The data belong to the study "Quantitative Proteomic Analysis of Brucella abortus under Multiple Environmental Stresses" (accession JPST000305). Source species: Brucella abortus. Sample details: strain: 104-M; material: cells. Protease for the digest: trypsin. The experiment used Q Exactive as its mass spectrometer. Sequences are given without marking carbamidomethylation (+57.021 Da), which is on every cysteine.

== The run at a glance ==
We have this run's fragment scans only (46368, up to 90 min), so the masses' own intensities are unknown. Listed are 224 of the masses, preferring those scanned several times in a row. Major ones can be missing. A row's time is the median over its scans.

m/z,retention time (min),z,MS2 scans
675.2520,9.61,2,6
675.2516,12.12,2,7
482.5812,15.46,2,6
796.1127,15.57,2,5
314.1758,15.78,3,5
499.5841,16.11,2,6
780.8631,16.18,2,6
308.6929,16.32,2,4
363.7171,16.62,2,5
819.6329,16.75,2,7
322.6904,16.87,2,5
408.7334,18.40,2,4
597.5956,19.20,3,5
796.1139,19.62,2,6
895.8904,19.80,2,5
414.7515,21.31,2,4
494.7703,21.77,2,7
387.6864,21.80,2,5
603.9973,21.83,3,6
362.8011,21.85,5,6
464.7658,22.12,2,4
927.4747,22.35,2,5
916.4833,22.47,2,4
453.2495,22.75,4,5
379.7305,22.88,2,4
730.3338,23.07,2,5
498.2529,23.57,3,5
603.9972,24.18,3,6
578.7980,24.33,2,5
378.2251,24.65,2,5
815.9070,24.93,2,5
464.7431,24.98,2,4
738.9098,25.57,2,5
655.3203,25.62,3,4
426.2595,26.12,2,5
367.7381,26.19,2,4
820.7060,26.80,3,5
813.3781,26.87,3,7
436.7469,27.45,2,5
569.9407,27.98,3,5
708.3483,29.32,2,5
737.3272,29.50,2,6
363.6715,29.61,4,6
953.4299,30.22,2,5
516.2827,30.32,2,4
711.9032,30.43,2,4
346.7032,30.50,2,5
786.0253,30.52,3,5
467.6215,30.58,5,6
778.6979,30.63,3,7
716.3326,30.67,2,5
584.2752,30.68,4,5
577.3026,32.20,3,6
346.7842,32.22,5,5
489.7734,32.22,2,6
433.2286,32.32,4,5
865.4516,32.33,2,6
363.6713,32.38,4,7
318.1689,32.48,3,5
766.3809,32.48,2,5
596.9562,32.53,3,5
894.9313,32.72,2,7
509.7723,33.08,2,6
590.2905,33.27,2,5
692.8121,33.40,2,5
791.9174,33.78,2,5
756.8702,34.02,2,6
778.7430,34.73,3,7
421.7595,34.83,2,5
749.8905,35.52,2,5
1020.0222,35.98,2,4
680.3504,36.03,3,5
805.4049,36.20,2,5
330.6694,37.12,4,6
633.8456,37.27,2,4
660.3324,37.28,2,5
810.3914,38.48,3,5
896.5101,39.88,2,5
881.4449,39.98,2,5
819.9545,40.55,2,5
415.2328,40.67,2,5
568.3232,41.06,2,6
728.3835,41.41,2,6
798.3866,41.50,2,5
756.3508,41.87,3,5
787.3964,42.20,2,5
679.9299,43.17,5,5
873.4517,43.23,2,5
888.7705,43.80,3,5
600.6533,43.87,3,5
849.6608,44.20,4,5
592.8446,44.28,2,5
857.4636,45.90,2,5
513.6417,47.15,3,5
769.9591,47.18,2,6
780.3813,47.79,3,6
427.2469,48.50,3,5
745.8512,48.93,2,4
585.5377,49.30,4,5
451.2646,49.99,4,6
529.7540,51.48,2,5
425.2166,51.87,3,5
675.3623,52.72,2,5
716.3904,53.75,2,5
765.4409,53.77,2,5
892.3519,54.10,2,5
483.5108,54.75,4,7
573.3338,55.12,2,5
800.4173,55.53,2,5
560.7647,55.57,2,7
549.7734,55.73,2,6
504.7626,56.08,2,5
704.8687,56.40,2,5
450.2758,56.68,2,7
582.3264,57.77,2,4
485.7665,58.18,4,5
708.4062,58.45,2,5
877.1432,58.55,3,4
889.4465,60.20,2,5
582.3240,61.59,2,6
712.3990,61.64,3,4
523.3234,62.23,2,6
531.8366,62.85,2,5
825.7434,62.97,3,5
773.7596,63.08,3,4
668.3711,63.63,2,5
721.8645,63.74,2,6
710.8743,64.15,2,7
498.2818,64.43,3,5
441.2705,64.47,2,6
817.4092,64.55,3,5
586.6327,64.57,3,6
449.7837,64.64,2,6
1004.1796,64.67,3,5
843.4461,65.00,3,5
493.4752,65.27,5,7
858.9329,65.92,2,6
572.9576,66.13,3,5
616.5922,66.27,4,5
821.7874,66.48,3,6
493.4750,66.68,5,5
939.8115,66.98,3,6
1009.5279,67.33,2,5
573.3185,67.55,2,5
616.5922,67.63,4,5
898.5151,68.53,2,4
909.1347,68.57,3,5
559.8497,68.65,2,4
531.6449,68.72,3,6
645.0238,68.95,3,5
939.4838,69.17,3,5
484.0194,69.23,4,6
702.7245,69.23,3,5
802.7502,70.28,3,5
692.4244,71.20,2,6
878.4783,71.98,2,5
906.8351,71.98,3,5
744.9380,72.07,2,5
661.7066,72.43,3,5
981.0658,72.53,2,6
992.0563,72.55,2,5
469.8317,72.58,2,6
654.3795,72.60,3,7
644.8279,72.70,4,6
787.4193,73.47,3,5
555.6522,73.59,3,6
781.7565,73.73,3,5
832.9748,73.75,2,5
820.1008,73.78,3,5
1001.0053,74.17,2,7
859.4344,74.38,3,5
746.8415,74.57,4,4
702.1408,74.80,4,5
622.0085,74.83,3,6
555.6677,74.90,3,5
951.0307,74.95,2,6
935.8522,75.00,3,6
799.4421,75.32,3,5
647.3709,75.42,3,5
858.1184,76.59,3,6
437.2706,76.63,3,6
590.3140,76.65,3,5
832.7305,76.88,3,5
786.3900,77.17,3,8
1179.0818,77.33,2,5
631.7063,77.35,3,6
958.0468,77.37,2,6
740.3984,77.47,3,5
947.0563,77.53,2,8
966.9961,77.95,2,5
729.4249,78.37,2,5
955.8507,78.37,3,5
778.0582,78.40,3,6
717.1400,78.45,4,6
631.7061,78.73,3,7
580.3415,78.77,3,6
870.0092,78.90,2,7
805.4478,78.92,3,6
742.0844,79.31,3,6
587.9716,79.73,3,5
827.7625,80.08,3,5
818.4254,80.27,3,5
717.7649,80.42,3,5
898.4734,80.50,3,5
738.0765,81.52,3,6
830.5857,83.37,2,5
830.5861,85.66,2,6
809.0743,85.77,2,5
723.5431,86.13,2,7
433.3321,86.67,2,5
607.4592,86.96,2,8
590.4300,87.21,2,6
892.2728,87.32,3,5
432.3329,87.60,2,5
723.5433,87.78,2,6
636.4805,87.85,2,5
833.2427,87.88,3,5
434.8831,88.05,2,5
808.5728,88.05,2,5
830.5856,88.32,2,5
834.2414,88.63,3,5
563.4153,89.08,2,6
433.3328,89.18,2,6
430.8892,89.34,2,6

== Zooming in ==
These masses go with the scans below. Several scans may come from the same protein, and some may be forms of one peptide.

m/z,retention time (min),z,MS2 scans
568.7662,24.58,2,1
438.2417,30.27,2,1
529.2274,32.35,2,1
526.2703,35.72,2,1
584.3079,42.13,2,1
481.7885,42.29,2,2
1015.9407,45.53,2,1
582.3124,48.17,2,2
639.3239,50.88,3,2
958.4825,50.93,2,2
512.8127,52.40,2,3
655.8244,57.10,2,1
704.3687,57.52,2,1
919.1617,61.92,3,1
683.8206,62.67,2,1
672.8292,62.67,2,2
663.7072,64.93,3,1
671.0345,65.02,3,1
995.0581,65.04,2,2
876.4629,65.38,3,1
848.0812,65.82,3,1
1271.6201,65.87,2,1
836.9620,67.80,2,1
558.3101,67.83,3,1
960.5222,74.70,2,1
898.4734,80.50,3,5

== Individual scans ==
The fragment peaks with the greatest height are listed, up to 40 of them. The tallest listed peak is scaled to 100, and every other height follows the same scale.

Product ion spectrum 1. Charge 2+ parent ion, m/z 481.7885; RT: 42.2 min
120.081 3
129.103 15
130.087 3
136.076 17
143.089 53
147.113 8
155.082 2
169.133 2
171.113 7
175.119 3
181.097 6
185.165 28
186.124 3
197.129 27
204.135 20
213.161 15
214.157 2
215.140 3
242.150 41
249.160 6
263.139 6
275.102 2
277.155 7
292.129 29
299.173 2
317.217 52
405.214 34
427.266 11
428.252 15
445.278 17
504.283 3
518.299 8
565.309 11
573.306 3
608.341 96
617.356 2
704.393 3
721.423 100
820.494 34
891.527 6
Ion assignments: 147.113 -> y1 +K, 204.135 -> y2 +G, 317.217 -> y3 +L, 445.278 -> y4 +Q, 608.341 -> y5 +Y, 721.423 -> y6 +L, 820.494 -> y7 +V, 891.527 -> y8 +A, 242.150 -> b3 +AAV, 518.299 -> b5 +LY, 129.103 -> y1-H2O, 130.087 -> y1-NH3, 186.124 -> y2-H2O, 427.266 -> y4-H2O, 428.252 -> y4-NH3, 704.393 -> y6-NH3, 214.157 -> a3, 171.113 -> internal-AV, 185.165 -> internal-VL-CO, 213.161 -> internal-VL, 249.160 -> internal-LY-CO, 277.155 -> internal-LY, 292.129 -> internal-YQ, 299.173 -> internal-QLG, 405.214 -> internal-LYQ, 504.283 -> internal-VLYQ, 136.076 -> imm(Y)
Peptide call: AAVLYQLGK, probability 99%
Source protein: Leu/Ile/Val-binding protein homolog 4 (BruAb2_0024, Q57A58)

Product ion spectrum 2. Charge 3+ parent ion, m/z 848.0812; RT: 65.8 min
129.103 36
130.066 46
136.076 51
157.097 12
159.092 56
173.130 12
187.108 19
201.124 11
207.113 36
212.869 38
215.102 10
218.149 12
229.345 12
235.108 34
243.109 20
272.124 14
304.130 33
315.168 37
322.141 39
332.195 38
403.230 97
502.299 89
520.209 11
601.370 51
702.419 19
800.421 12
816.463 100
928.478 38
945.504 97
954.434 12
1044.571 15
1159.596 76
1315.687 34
Ion assignments: 218.149 -> y2 +AK, 332.195 -> y3 +N, 403.230 -> y4 +A, 502.299 -> y5 +V, 601.370 -> y6 +V, 702.419 -> y7 +T, 816.463 -> y8 +N, 945.504 -> y9 +E, 1044.571 -> y10 +V, 1159.596 -> y11 +D, 1315.687 -> y13 +GV, 235.108 -> b2 +AY, 322.141 -> b3 +S, 954.434 -> b8, 129.103 -> y1-H2O, 201.124 -> y2-NH3, 315.168 -> y3-NH3, 928.478 -> y9-NH3, 304.130 -> b3-H2O, 207.113 -> a2, 157.097 -> internal-GV, 187.108 -> internal-VD-CO, 215.102 -> internal-VD, 243.109 -> internal-NQ, 272.124 -> internal-GVD, 136.076 -> imm(Y), 159.092 -> imm(W)
Peptide call: AYSINQNYSWGVDVENTVVANAK, probability 99%
Source protein: Leu/Ile/Val-binding protein homolog 4 (BruAb2_0024, Q57A58)

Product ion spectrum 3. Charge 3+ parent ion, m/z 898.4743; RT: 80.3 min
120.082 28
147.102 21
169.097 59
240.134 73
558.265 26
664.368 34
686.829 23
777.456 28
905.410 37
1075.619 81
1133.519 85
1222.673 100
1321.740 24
Ion assignments: 664.368 -> y6, 777.456 -> y7 +L, 1075.619 -> y10 +GLQ, 1222.673 -> y11 +F, 1321.740 -> y12 +V, 558.265 -> b5, 905.410 -> b8 +PSY, 1133.519 -> b10 +VE, 686.829 -> b13^2 +PAA, 240.134 -> b3-H2O, 169.097 -> internal-PA, 120.082 -> imm(F)
Peptide call: VTGHYPSYVEPAAVFGLQLFGEALK, probability 90%
Source protein: Leu/Ile/Val-binding protein homolog 4 (BruAb2_0024, Q57A58)

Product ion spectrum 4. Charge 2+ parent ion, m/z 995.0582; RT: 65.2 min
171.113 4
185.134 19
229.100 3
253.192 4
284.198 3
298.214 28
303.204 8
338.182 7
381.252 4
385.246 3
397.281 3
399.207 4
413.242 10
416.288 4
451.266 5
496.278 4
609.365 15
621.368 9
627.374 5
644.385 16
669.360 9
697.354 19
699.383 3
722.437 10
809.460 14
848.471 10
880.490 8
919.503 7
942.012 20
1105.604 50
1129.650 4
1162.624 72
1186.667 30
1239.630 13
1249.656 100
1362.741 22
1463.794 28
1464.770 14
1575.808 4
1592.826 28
Ion assignments: 338.182 -> y2 +YR, 451.266 -> y3 +L, 621.368 -> y5 +GL, 809.460 -> y7 +ST, 880.490 -> y8 +A, 1105.604 -> y10 +PQ, 1162.624 -> y11 +G, 1249.656 -> y12 +S, 1362.741 -> y13 +L, 1463.794 -> y14 +T, 1592.826 -> y15 +E, 298.214 -> b3 +IAL, 397.281 -> b4 +V, 627.374 -> b6 +ET, 1575.808 -> y15-NH3, 609.365 -> b6-H2O, 722.437 -> b7-H2O, 171.113 -> internal-GL, 284.198 -> internal-ALV, 385.246 -> internal-TGLL, 413.242 -> internal-ALVE
Peptide call: IALVETLSGPQASTGLLYR, probability 99%
Source protein: Leu/Ile/Val-binding protein homolog 4 (BruAb2_0024, Q57A58)

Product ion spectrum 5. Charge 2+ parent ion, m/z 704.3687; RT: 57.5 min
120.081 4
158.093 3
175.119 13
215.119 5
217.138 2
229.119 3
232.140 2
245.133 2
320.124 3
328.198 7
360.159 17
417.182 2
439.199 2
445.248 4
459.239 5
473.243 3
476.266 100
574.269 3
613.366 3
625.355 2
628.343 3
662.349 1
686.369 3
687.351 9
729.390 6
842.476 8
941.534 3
Ion assignments: 175.119 -> y1 +R, 628.343 -> y6, 729.390 -> y7 +T, 842.476 -> y8 +I, 320.124 -> b3 +FDG, 158.093 -> y1-NH3, 120.081 -> imm(F)
Peptide call: FDGFVITGAPVER, probability 99%
Source protein: Homoserine O-acetyltransferase (metAA, Q577P3)

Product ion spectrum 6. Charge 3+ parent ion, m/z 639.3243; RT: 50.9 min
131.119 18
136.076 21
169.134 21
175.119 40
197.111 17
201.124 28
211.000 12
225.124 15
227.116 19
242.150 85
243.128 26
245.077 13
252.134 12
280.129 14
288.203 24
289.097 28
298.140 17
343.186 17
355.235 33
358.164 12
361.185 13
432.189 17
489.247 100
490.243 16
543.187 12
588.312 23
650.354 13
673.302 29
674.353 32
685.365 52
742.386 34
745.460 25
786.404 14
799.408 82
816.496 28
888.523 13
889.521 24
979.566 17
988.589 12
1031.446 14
Ion assignments: 175.119 -> y1 +R, 361.185 -> y3 +AD, 489.247 -> y5 +GA, 588.312 -> y6 +V, 685.365 -> y7 +P, 343.186 -> y7^2, 742.386 -> y8 +G, 799.408 -> y9 +G, 242.150 -> b2 +IQ, 355.235 -> b3 +I, 225.124 -> b2-NH3, 136.076 -> imm(Y)
Peptide call: IQILEYDNQGGPVGAADR, probability 99%
Source protein: Leu/Ile/Val-binding protein homolog 4 (BruAb2_0024, Q57A58)

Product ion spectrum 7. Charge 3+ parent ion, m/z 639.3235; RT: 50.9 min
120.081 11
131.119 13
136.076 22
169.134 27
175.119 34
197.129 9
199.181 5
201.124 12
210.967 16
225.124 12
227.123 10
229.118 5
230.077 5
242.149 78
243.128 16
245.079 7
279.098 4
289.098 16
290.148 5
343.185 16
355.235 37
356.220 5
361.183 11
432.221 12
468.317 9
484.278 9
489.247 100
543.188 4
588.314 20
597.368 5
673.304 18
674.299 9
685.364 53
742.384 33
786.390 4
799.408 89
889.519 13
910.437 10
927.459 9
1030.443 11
Same precursor as scan 6 and at about the same time. Recurring here: scan 6's y1, y3, y5, y6, y7, y7^2, y8 and y9.
Ion assignments: 175.119 -> y1 +R, 290.148 -> y2 +D, 361.183 -> y3 +A, 432.221 -> y4 +A, 489.247 -> y5 +G, 588.314 -> y6 +V, 685.364 -> y7 +P, 343.185 -> y7^2, 742.384 -> y8 +G, 799.408 -> y9 +G, 927.459 -> y10 +Q, 242.149 -> b2 +IQ, 355.235 -> b3 +I, 468.317 -> b4 +L, 597.368 -> b5 +E, 910.437 -> y10-NH3, 225.124 -> b2-NH3, 169.134 -> internal-PV-CO, 197.129 -> internal-PV, 230.077 -> internal-DN, 279.098 -> internal-YD, 356.220 -> internal-ILE, 484.278 -> internal-QILE, 136.076 -> imm(Y)
Peptide call: IQILEYDNQGGPVGAADR, probability 99%
Source protein: Leu/Ile/Val-binding protein homolog 4 (BruAb2_0024, Q57A58)

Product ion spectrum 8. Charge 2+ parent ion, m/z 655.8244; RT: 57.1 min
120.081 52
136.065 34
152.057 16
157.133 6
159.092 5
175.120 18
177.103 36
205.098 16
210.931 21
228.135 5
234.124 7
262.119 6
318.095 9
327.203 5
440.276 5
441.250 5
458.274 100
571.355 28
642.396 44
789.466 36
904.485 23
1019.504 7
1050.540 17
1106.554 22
Ion assignments: 175.120 -> y1 +R, 458.274 -> y4 +PVS, 571.355 -> y5 +I, 642.396 -> y6 +A, 789.466 -> y7 +F, 904.485 -> y8 +D, 1106.554 -> y10 +SD, 205.098 -> b2 +GF, 441.250 -> y4-NH3, 177.103 -> a2, 318.095 -> internal-SDD, 120.081 -> imm(F)
Peptide call: GFSDDFAIPVSR, probability 99%
Source protein: Homoserine O-acetyltransferase (metAA, Q577P3)

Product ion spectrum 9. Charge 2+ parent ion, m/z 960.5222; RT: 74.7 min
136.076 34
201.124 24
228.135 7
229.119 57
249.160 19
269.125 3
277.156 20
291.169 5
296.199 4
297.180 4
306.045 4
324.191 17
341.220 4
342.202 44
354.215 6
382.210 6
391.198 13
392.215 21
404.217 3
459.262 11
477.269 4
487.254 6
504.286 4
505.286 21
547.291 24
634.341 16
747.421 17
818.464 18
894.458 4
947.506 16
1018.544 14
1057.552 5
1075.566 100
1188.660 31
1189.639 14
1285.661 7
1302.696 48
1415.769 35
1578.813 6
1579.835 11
Ion assignments: 291.169 -> y3 +GSK, 392.215 -> y4 +T, 634.341 -> y6 +EL, 747.421 -> y7 +L, 818.464 -> y8 +A, 947.506 -> y9 +E, 1018.544 -> y10 +A, 1075.566 -> y11 +G, 1188.660 -> y12 +L, 1302.696 -> y13 +N, 229.119 -> b2 +EV, 342.202 -> b3 +L, 1057.552 -> y11-H2O, 1285.661 -> y13-NH3, 324.191 -> b3-H2O, 487.254 -> b4-H2O, 201.124 -> a2, 228.135 -> internal-LN, 249.160 -> internal-LY-CO, 277.156 -> internal-LY, 341.220 -> internal-LNL, 391.198 -> internal-YLN, 504.286 -> internal-LYLN, 136.076 -> imm(Y)
Peptide call: EVLYLNLGAEALELTGSK, probability 99%
Source protein: Leu/Ile/Val-binding protein homolog 4 (BruAb2_0024, Q57A58)

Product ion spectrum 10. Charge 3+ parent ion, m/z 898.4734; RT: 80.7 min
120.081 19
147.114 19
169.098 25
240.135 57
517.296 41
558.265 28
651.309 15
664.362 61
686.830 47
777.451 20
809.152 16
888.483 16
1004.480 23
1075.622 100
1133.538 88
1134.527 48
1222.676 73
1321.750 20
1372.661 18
The same precursor as scan 3 and at about the same time. Recurring here: scan 3's b5, b10, b13^2, y6, y7, y10, y11 and y12.
Ion assignments: 147.114 -> y1 +K, 517.296 -> y5, 664.362 -> y6 +F, 777.451 -> y7 +L, 1075.622 -> y10 +GLQ, 1222.676 -> y11 +F, 1321.750 -> y12 +V, 558.265 -> b5, 1004.480 -> b9, 1133.538 -> b10 +E, 651.309 -> b12^2 +PA, 1372.661 -> b13 +A, 686.830 -> b13^2, 888.483 -> y8-NH3, 240.135 -> b3-H2O, 169.098 -> internal-PA, 120.081 -> imm(F)
Peptide call: VTGHYPSYVEPAAVFGLQLFGEALK, probability 90%
Source protein: Leu/Ile/Val-binding protein homolog 4 (BruAb2_0024, Q57A58)

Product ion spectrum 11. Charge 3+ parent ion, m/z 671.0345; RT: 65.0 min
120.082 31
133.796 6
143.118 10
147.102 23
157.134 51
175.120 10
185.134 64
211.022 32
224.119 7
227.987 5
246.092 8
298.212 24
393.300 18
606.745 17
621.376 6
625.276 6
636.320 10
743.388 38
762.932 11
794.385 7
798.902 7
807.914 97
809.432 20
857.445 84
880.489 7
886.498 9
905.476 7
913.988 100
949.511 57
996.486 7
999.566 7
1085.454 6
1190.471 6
Ion assignments: none made
Peptide call: no reliable match

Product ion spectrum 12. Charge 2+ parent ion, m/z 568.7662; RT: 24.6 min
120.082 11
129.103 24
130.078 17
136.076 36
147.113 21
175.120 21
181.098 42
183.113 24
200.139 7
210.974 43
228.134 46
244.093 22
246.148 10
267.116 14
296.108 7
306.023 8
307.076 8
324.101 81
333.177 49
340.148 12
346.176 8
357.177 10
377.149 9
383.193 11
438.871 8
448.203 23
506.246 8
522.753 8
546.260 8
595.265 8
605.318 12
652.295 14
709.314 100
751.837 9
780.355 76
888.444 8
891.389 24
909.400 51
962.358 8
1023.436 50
Ion assignments: 147.113 -> y1 +K, 333.177 -> y3 +GE, 448.203 -> y4 +N[Deamidated], 595.265 -> y5 +F, 652.295 -> y6 +G, 709.314 -> y7 +G, 780.355 -> y8 +A, 909.400 -> y9 +E, 1023.436 -> y10 +N, 228.134 -> b2 +IN, 357.177 -> b3 +E, 129.103 -> y1-H2O, 891.389 -> y9-H2O, 340.148 -> b3-NH3, 200.139 -> a2, 244.093 -> internal-NE, 377.149 -> internal-GGFN[Deamidated], 120.082 -> imm(F)
Peptide call: INEAGGFN[Deamidated]GEK, probability 99%
Source protein: Leu/Ile/Val-binding protein homolog 4 (BruAb2_0024, Q57A58)

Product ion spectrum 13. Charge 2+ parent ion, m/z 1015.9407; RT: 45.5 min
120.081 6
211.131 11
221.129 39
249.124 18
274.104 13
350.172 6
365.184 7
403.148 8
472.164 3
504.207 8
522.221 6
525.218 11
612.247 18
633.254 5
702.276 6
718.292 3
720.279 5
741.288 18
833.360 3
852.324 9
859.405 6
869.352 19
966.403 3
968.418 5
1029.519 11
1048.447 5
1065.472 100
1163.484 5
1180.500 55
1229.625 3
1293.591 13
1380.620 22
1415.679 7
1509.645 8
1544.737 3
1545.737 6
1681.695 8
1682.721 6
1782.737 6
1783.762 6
Ion assignments: 365.184 -> y3 +SMK, 525.218 -> y4 +C, 612.247 -> y5 +S, 741.288 -> y6 +E, 869.352 -> y7 +Q, 968.418 -> y8 +V, 1065.472 -> y9 +P, 1180.500 -> y10 +D, 1293.591 -> y11 +I, 1380.620 -> y12 +S, 1509.645 -> y13 +E, 1681.695 -> y15 +GD, 1782.737 -> y16 +T, 249.124 -> b2 +TF, 350.172 -> b3 +T, 522.221 -> b5 +GD, 966.403 -> b9, 852.324 -> y7-NH3, 1048.447 -> y9-NH3, 1163.484 -> y10-NH3, 504.207 -> b5-H2O, 633.254 -> b6-H2O, 720.279 -> b7-H2O, 833.360 -> b8-H2O, 221.129 -> a2, 274.104 -> internal-TGD, 403.148 -> internal-TGDE, 120.081 -> imm(F)
Peptide call: TFTGDESIDPVQESCSMK, probability 99%
Source protein: Leu/Ile/Val-binding protein homolog 4 (BruAb2_0024, Q57A58)
Likely interfering peptide: AAETLEGETVGLGGQDAHFK [z=2] - 859.405 -> y8, 1029.519 -> y10, 1229.625 -> y12, 1544.737 -> y15

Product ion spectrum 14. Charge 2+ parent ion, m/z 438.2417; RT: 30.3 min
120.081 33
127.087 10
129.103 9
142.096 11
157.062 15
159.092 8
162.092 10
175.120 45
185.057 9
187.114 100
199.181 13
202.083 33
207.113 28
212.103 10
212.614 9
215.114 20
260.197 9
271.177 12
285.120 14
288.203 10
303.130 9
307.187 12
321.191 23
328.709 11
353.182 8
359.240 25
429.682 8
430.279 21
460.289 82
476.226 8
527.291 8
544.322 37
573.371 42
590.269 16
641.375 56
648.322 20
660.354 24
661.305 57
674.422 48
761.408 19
Ion assignments: 175.120 -> y1 +R, 288.203 -> y2 +I, 359.240 -> y3 +A, 430.279 -> y4 +A, 544.322 -> y5 +N, 641.375 -> y6 +P, 321.191 -> y6^2, 271.177 -> y2-NH3, 527.291 -> y5-NH3, 207.113 -> a2, 120.081 -> imm(F)
Peptide call: FSPNAAIR, probability 99%
Source protein: Leu/Ile/Val-binding protein homolog 4 (BruAb2_0024, Q57A58)

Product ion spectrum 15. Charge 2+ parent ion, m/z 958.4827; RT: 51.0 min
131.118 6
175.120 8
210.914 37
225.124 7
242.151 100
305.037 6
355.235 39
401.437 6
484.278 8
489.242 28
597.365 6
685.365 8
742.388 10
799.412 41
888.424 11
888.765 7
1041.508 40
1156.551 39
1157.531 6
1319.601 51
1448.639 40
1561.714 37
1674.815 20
The same neutral mass as scan 6, in a different charge state and at about the same time. The peaks in common include scan 6's b2, b3, y1, y5, y7, y8 and y9.
Ion assignments: 175.120 -> y1 +R, 489.242 -> y5, 685.365 -> y7 +PV, 742.388 -> y8 +G, 799.412 -> y9 +G, 1041.508 -> y11 +NQ, 1156.551 -> y12 +D, 1319.601 -> y13 +Y, 1448.639 -> y14 +E, 1561.714 -> y15 +L, 1674.815 -> y16 +I, 242.151 -> b2 +IQ, 355.235 -> b3 +I, 597.365 -> b5 +LE, 225.124 -> b2-NH3, 484.278 -> internal-QILE
Peptide call: IQILEYDNQGGPVGAADR, probability 99%
Source protein: Leu/Ile/Val-binding protein homolog 4 (BruAb2_0024, Q57A58)

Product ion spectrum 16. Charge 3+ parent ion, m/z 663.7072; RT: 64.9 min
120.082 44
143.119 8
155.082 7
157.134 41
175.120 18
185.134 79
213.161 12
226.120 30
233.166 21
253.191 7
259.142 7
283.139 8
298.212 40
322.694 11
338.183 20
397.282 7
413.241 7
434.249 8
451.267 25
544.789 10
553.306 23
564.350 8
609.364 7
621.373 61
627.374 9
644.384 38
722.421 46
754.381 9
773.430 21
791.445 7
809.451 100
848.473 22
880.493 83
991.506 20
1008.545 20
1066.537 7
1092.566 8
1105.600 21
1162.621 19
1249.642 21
The same neutral mass as scan 4, in a different charge state and at about the same time. Shared peaks include scan 4's y2, y3, y5, y7, y8, y10, y11 and y12.
Ion assignments: 175.120 -> y1 +R, 338.183 -> y2 +Y, 451.267 -> y3 +L, 564.350 -> y4 +L, 621.373 -> y5 +G, 722.421 -> y6 +T, 809.451 -> y7 +S, 880.493 -> y8 +A, 1008.545 -> y9 +Q, 1105.600 -> y10 +P, 553.306 -> y10^2, 1162.621 -> y11 +G, 1249.642 -> y12 +S, 298.212 -> b3 +IAL, 397.282 -> b4 +V, 627.374 -> b6 +ET, 791.445 -> y7-H2O, 544.789 -> y10-NH3^2, 609.364 -> b6-H2O, 157.134 -> a2, 155.082 -> internal-GP, 213.161 -> internal-LV, 226.120 -> internal-PQ, 283.139 -> internal-GPQ, 413.241 -> internal-ALVE
Peptide call: IALVETLSGPQASTGLLYR, probability 99%
Source protein: Leu/Ile/Val-binding protein homolog 4 (BruAb2_0024, Q57A58)

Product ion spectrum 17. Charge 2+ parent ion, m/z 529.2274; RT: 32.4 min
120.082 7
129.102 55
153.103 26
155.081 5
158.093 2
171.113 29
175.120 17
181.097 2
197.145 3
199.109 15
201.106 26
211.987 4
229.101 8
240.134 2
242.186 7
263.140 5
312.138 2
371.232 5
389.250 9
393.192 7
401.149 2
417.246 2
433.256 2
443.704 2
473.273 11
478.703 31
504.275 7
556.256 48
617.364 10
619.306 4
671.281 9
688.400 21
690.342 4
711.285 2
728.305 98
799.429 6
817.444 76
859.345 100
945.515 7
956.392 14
Ion assignments: 175.120 -> y1 +R, 393.192 -> y3 +SM, 556.256 -> y4 +Y, 671.281 -> y5 +D, 728.305 -> y6 +G, 859.345 -> y7 +M, 956.392 -> y8 +P, 478.703 -> y8^2, 199.109 -> b2 +TP, 158.093 -> y1-NH3, 711.285 -> y6-NH3, 181.097 -> b2-H2O, 312.138 -> b3-H2O, 171.113 -> a2, 201.106 -> internal-PM-CO, 229.101 -> internal-PM, 401.149 -> internal-PMGD
Peptide call: TPMGDYSMR, probability 99%
Source protein: Leu/Ile/Val-binding protein homolog 4 (BruAb2_0024, Q57A58)
Likely interfering peptide: LKEAIDLTR [z=2] - 242.186 -> b2, 371.232 -> b3, 389.250 -> y3, 504.275 -> y4, 617.364 -> y5, 688.400 -> y6, 817.444 -> y7

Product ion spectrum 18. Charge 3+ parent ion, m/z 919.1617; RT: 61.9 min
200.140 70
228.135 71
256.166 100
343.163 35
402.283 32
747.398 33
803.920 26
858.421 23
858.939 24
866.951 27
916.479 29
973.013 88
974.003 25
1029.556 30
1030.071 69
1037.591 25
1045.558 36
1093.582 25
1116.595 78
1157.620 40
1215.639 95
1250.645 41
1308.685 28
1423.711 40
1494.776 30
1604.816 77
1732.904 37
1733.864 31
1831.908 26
Ion assignments: 402.283 -> y3 +VRK, 747.398 -> y6 +TED, 1045.558 -> y9 +GQI, 1116.595 -> y10 +A, 1604.816 -> y16, 1732.904 -> y17 +Q, 866.951 -> y17^2, 916.479 -> y18^2 +V, 973.013 -> y19^2 +I, 1029.556 -> y20^2 +I, 1093.582 -> y21^2 +Q, 1157.620 -> y23^2 +GA, 1250.645 -> y25^2 +AD, 256.166 -> b3 +AAI, 858.421 -> y17-NH3^2, 200.140 -> internal-VQ-CO, 228.135 -> internal-VQ
Peptide call: AAIADGAQIIVQGSSSAVAGQITEDVRK, probability 90%
Source protein: Leu/Ile/Val-binding protein homolog 4 (BruAb2_0024, Q57A58)

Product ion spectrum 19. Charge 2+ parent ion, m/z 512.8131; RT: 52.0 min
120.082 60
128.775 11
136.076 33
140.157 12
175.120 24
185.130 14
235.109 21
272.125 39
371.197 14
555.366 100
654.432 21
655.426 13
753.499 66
Ion assignments: 175.120 -> y1 +R, 555.366 -> y5, 654.432 -> y6 +V, 753.499 -> y7 +V, 272.125 -> b3 +DGV, 371.197 -> b4 +V, 185.130 -> internal-AL
Peptide call: DGVVVPALVR, probability 90%
Source protein: 3-carboxy-cis,cis-muconate cycloisomerase (BruAb2_0579, Q578D9)

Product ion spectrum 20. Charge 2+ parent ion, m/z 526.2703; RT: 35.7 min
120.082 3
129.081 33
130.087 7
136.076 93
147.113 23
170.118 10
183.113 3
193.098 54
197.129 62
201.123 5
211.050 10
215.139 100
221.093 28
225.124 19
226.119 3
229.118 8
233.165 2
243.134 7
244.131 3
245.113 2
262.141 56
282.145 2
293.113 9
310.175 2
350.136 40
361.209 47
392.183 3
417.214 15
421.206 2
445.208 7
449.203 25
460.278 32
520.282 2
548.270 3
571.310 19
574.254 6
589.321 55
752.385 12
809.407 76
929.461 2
Ion assignments: 147.113 -> y1 +K, 262.141 -> y2 +D, 361.209 -> y3 +V, 460.278 -> y4 +V, 589.321 -> y5 +E, 752.385 -> y6 +Y, 809.407 -> y7 +G, 243.134 -> b2 +EI, 130.087 -> y1-NH3, 244.131 -> y2-H2O, 245.113 -> y2-NH3, 571.310 -> y5-H2O, 225.124 -> b2-H2O, 282.145 -> b3-H2O, 445.208 -> b4-H2O, 574.254 -> b5-H2O, 215.139 -> a2, 193.098 -> internal-GY-CO, 201.123 -> internal-EV-CO, 221.093 -> internal-GY, 229.118 -> internal-EV, 293.113 -> internal-YE, 350.136 -> internal-GYE, 392.183 -> internal-YEV, 449.203 -> internal-GYEV, 136.076 -> imm(Y)
Peptide call: EIGYEVVDK, probability 99%
Source protein: Leu/Ile/Val-binding protein homolog 4 (BruAb2_0024, Q57A58)

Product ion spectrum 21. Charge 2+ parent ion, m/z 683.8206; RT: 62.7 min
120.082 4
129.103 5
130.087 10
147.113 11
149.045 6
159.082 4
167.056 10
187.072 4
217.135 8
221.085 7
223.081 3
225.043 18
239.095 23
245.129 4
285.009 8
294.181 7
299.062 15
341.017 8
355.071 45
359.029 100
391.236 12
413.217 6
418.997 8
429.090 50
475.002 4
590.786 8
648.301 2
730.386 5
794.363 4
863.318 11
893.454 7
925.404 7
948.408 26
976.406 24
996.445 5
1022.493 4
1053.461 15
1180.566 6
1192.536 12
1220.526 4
Ion assignments: none made
Peptide call: none found

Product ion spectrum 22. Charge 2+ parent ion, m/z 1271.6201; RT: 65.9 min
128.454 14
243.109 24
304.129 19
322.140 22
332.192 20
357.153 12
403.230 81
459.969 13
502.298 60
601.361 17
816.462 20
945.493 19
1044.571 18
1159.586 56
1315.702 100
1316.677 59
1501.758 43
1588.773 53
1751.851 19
Same neutral mass as scan 2, in a different charge state and at about the same time. The peaks in common include scan 2's y4, y5, y6, y8, y9, y10, y11 and y13.
Ion assignments: 332.192 -> y3 +NAK, 403.230 -> y4 +A, 502.298 -> y5 +V, 601.361 -> y6 +V, 816.462 -> y8 +NT, 945.493 -> y9 +E, 1044.571 -> y10 +V, 1159.586 -> y11 +D, 1315.702 -> y13 +GV, 1501.758 -> y14 +W, 1588.773 -> y15 +S, 1751.851 -> y16 +Y, 322.140 -> b3 +AYS, 304.129 -> b3-H2O, 243.109 -> internal-NQ, 357.153 -> internal-NQN
Peptide call: AYSINQNYSWGVDVENTVVANAK, probability 99%
Source protein: Leu/Ile/Val-binding protein homolog 4 (BruAb2_0024, Q57A58)

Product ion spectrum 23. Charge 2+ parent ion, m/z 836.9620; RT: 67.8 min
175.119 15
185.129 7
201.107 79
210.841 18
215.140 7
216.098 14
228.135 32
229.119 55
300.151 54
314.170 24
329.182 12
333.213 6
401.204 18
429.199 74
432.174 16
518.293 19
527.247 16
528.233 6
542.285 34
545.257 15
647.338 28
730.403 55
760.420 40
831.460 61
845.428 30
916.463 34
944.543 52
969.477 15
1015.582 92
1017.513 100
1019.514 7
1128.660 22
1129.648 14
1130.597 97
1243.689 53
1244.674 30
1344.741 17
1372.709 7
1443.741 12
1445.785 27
Ion assignments: 333.213 -> y3 +SVK, 518.293 -> y5 +NA, 647.338 -> y6 +E, 760.420 -> y7 +I, 831.460 -> y8 +A, 944.543 -> y9 +L, 1015.582 -> y10 +A, 1128.660 -> y11 +I, 1243.689 -> y12 +D, 1344.741 -> y13 +T, 1445.785 -> y14 +T, 228.135 -> b2 +IN, 329.182 -> b3 +T, 545.257 -> b5 +TD, 527.247 -> b5-H2O, 528.233 -> b5-NH3, 314.170 -> internal-AIE, 401.204 -> internal-TDIA, 432.174 -> internal-NTTD
Peptide call: INTTDIALAIENASVK, probability 99%
Source protein: Leu/Ile/Val-binding protein homolog 4 (BruAb2_0024, Q57A58)

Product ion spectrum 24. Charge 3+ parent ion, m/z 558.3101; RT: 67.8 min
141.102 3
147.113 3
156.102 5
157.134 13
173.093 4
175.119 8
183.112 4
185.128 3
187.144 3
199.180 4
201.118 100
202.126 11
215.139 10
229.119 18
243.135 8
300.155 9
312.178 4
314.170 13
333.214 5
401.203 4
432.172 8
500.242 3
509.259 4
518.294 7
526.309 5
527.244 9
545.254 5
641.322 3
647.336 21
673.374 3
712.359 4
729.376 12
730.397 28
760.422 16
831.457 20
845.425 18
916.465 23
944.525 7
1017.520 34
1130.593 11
Same neutral mass as scan 23, in a different charge state and at about the same time. Recurring here: scan 23's b5, y3, y5, y6, y7 and y8.
Ion assignments: 147.113 -> y1 +K, 333.214 -> y3 +SV, 518.294 -> y5 +NA, 647.336 -> y6 +E, 760.422 -> y7 +I, 831.457 -> y8 +A, 545.254 -> b5, 729.376 -> b7 +IA, 527.244 -> b5-H2O, 641.322 -> b6-NH3, 712.359 -> b7-NH3, 300.155 -> internal-DIA, 314.170 -> internal-AIE, 401.203 -> internal-TDIA, 432.172 -> internal-NTTD
Peptide call: INTTDIALAIENASVK, probability 98%
Source protein: Leu/Ile/Val-binding protein homolog 4 (BruAb2_0024, Q57A58)

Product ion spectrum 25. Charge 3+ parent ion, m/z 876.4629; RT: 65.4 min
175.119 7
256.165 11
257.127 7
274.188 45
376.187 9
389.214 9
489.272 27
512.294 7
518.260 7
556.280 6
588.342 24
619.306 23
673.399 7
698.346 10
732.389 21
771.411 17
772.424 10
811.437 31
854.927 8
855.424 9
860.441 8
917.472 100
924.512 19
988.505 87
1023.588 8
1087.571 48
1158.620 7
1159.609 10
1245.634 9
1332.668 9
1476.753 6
Compared with scan 18, the neutral mass is about 128.10 Da lighter. Shared peaks include scan 18's b3. Moved by the same mass: that scan's y3 to 274.188 (y2 here), y6 to 619.306 (y5 here), y9 to 917.472 (y8 here), y10 to 988.505 (y9 here).
Ion assignments: 175.119 -> y1 +R, 274.188 -> y2 +V, 389.214 -> y3 +D, 518.260 -> y4 +E, 619.306 -> y5 +T, 732.389 -> y6 +I, 860.441 -> y7 +Q, 917.472 -> y8 +G, 988.505 -> y9 +A, 1087.571 -> y10 +V, 1158.620 -> y11 +A, 1245.634 -> y12 +S, 1332.668 -> y13 +S, 1476.753 -> y15 +GS, 256.165 -> b3 +AAI, 698.346 -> b8, 811.437 -> b9 +I, 924.512 -> b10 +I, 1023.588 -> b11 +V
Peptide call: AAIADGAQIIVQGSSSAVAGQITEDVR, probability 99%
Source protein: Leu/Ile/Val-binding protein homolog 4 (BruAb2_0024, Q57A58)

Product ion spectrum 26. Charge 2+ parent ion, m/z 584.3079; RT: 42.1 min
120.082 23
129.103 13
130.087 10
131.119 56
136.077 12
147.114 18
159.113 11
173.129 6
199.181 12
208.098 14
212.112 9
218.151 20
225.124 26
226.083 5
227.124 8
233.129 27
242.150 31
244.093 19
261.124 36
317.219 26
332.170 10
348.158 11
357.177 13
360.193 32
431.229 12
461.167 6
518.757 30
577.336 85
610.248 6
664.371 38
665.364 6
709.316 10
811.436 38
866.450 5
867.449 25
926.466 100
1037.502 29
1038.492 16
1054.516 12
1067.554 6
Ion assignments: 147.114 -> y1 +K, 218.151 -> y2 +A, 317.219 -> y3 +V, 577.336 -> y5 +PY, 664.371 -> y6 +S, 811.436 -> y7 +F, 926.466 -> y8 +D, 1054.516 -> y9 +Q, 242.150 -> b2 +IQ, 357.177 -> b3 +D, 129.103 -> y1-H2O, 130.087 -> y1-NH3, 1037.502 -> y9-NH3, 518.757 -> y9-H2O^2, 225.124 -> b2-NH3, 233.129 -> internal-PY-CO, 244.093 -> internal-QD, 261.124 -> internal-PY, 348.158 -> internal-SPY, 360.193 -> internal-PYV, 431.229 -> internal-PYVA, 120.082 -> imm(F), 136.077 -> imm(Y)
Peptide call: IQDFSPYVAK, probability 99%
Source protein: Leu/Ile/Val-binding protein homolog 4 (BruAb2_0024, Q57A58)

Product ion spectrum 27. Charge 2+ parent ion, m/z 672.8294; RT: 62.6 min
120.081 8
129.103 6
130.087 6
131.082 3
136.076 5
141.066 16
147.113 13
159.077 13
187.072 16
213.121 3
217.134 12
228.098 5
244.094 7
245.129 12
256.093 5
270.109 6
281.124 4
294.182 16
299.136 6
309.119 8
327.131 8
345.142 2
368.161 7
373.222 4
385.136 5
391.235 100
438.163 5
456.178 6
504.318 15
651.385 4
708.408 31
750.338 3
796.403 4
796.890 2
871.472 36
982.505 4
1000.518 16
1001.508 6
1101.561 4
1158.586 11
Ion assignments: 147.113 -> y1 +K, 294.182 -> y2 +F, 391.235 -> y3 +P, 504.318 -> y4 +L, 651.385 -> y5 +F, 708.408 -> y6 +G, 871.472 -> y7 +Y, 1000.518 -> y8 +E, 1101.561 -> y9 +T, 1158.586 -> y10 +G, 187.072 -> b2 +AD, 244.094 -> b3 +G, 345.142 -> b4 +T, 129.103 -> y1-H2O, 130.087 -> y1-NH3, 373.222 -> y3-H2O, 982.505 -> y8-H2O, 327.131 -> b4-H2O, 456.178 -> b5-H2O, 159.077 -> a2, 217.134 -> internal-PF-CO, 245.129 -> internal-PF, 368.161 -> internal-YGF, 120.081 -> imm(F), 136.076 -> imm(Y)
Peptide call: ADGTEYGFLPFK, probability 99%
Source protein: Leu/Ile/Val-binding protein homolog 4 (BruAb2_0024, Q57A58)

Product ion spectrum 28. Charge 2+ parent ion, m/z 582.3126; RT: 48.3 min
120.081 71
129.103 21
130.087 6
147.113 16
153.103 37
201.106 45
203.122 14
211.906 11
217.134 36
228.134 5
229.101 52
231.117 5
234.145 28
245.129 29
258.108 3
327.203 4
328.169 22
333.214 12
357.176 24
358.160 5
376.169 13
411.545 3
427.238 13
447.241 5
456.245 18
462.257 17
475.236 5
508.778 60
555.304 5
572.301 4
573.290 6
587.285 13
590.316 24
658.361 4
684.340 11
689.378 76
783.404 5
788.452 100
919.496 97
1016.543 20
Ion assignments: 147.113 -> y1 +K, 234.145 -> y2 +S, 333.214 -> y3 +V, 462.257 -> y4 +E, 590.316 -> y5 +Q, 689.378 -> y6 +V, 788.452 -> y7 +V, 919.496 -> y8 +M, 1016.543 -> y9 +P, 508.778 -> y9^2, 245.129 -> b2 +FP, 376.169 -> b3 +M, 475.236 -> b4 +V, 129.103 -> y1-H2O, 130.087 -> y1-NH3, 572.301 -> y5-H2O, 573.290 -> y5-NH3, 358.160 -> b3-H2O, 217.134 -> a2, 447.241 -> a4, 201.106 -> internal-PM-CO, 203.122 -> internal-MV-CO, 228.134 -> internal-VQ, 229.101 -> internal-PM, 231.117 -> internal-MV, 258.108 -> internal-QE, 327.203 -> internal-VVQ, 328.169 -> internal-PMV, 357.176 -> internal-VQE, 427.238 -> internal-PMVV, 456.245 -> internal-VVQE, 684.340 -> internal-PMVVQE, 120.081 -> imm(F)
Peptide call: FPMVVQEVSK, probability 99%
Source protein: Leu/Ile/Val-binding protein homolog 4 (BruAb2_0024, Q57A58)

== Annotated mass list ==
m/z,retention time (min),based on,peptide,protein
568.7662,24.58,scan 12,INEAGGFN[Deamidated]GEK,BruAb2_0024
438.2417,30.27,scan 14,FSPNAAIR,BruAb2_0024
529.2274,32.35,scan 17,TPMGDYSMR,BruAb2_0024
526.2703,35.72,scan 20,EIGYEVVDK,BruAb2_0024
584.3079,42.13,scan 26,IQDFSPYVAK,BruAb2_0024
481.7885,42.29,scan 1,AAVLYQLGK,BruAb2_0024
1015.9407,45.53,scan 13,TFTGDESIDPVQESCSMK,BruAb2_0024
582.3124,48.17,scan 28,FPMVVQEVSK,BruAb2_0024
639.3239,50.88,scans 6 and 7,IQILEYDNQGGPVGAADR,BruAb2_0024
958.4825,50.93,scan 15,IQILEYDNQGGPVGAADR,BruAb2_0024
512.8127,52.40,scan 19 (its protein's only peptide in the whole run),DGVVVPALVR,"3-carboxy-cis,cis-muconate cycloisomerase (Q578D9) (rests on one peptide)"
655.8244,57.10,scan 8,GFSDDFAIPVSR,metAA
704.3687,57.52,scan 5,FDGFVITGAPVER,metAA
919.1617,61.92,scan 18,AAIADGAQIIVQGSSSAVAGQITEDVRK,BruAb2_0024
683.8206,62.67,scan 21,not assigned,-
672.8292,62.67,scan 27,ADGTEYGFLPFK,BruAb2_0024
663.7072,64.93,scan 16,IALVETLSGPQASTGLLYR,BruAb2_0024
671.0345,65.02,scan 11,not assigned,-
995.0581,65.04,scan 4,IALVETLSGPQASTGLLYR,BruAb2_0024
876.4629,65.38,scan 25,AAIADGAQIIVQGSSSAVAGQITEDVR,BruAb2_0024
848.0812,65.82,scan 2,AYSINQNYSWGVDVENTVVANAK,BruAb2_0024
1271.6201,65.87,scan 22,AYSINQNYSWGVDVENTVVANAK,BruAb2_0024
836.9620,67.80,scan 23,INTTDIALAIENASVK,BruAb2_0024
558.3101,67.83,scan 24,INTTDIALAIENASVK,BruAb2_0024
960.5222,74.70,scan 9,EVLYLNLGAEALELTGSK,BruAb2_0024
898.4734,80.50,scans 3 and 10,VTGHYPSYVEPAAVFGLQLFGEALK,BruAb2_0024

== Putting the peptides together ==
- Scans 1, 2, 3, 4, 6, 7, 9, 10, 12, 13, 14, 15, 16, 17, 18, 20, 22, 23, 24, 25, 26, 27 and 28: 17 peptides of Leu/Ile/Val-binding protein homolog 4 (BruAb2_0024, Q57A58). These scans cover residues 31-87, 90-117, 126-143, 151-158, 176-207, 215-224, 304-328, 337-361, 369-378 and 384-413 of its 416 residues.
- Scans 5 and 8: 2 peptides of Homoserine O-acetyltransferase (metAA, Q577P3). These scans cover residues 100-112 and 182-193 of its 306 residues.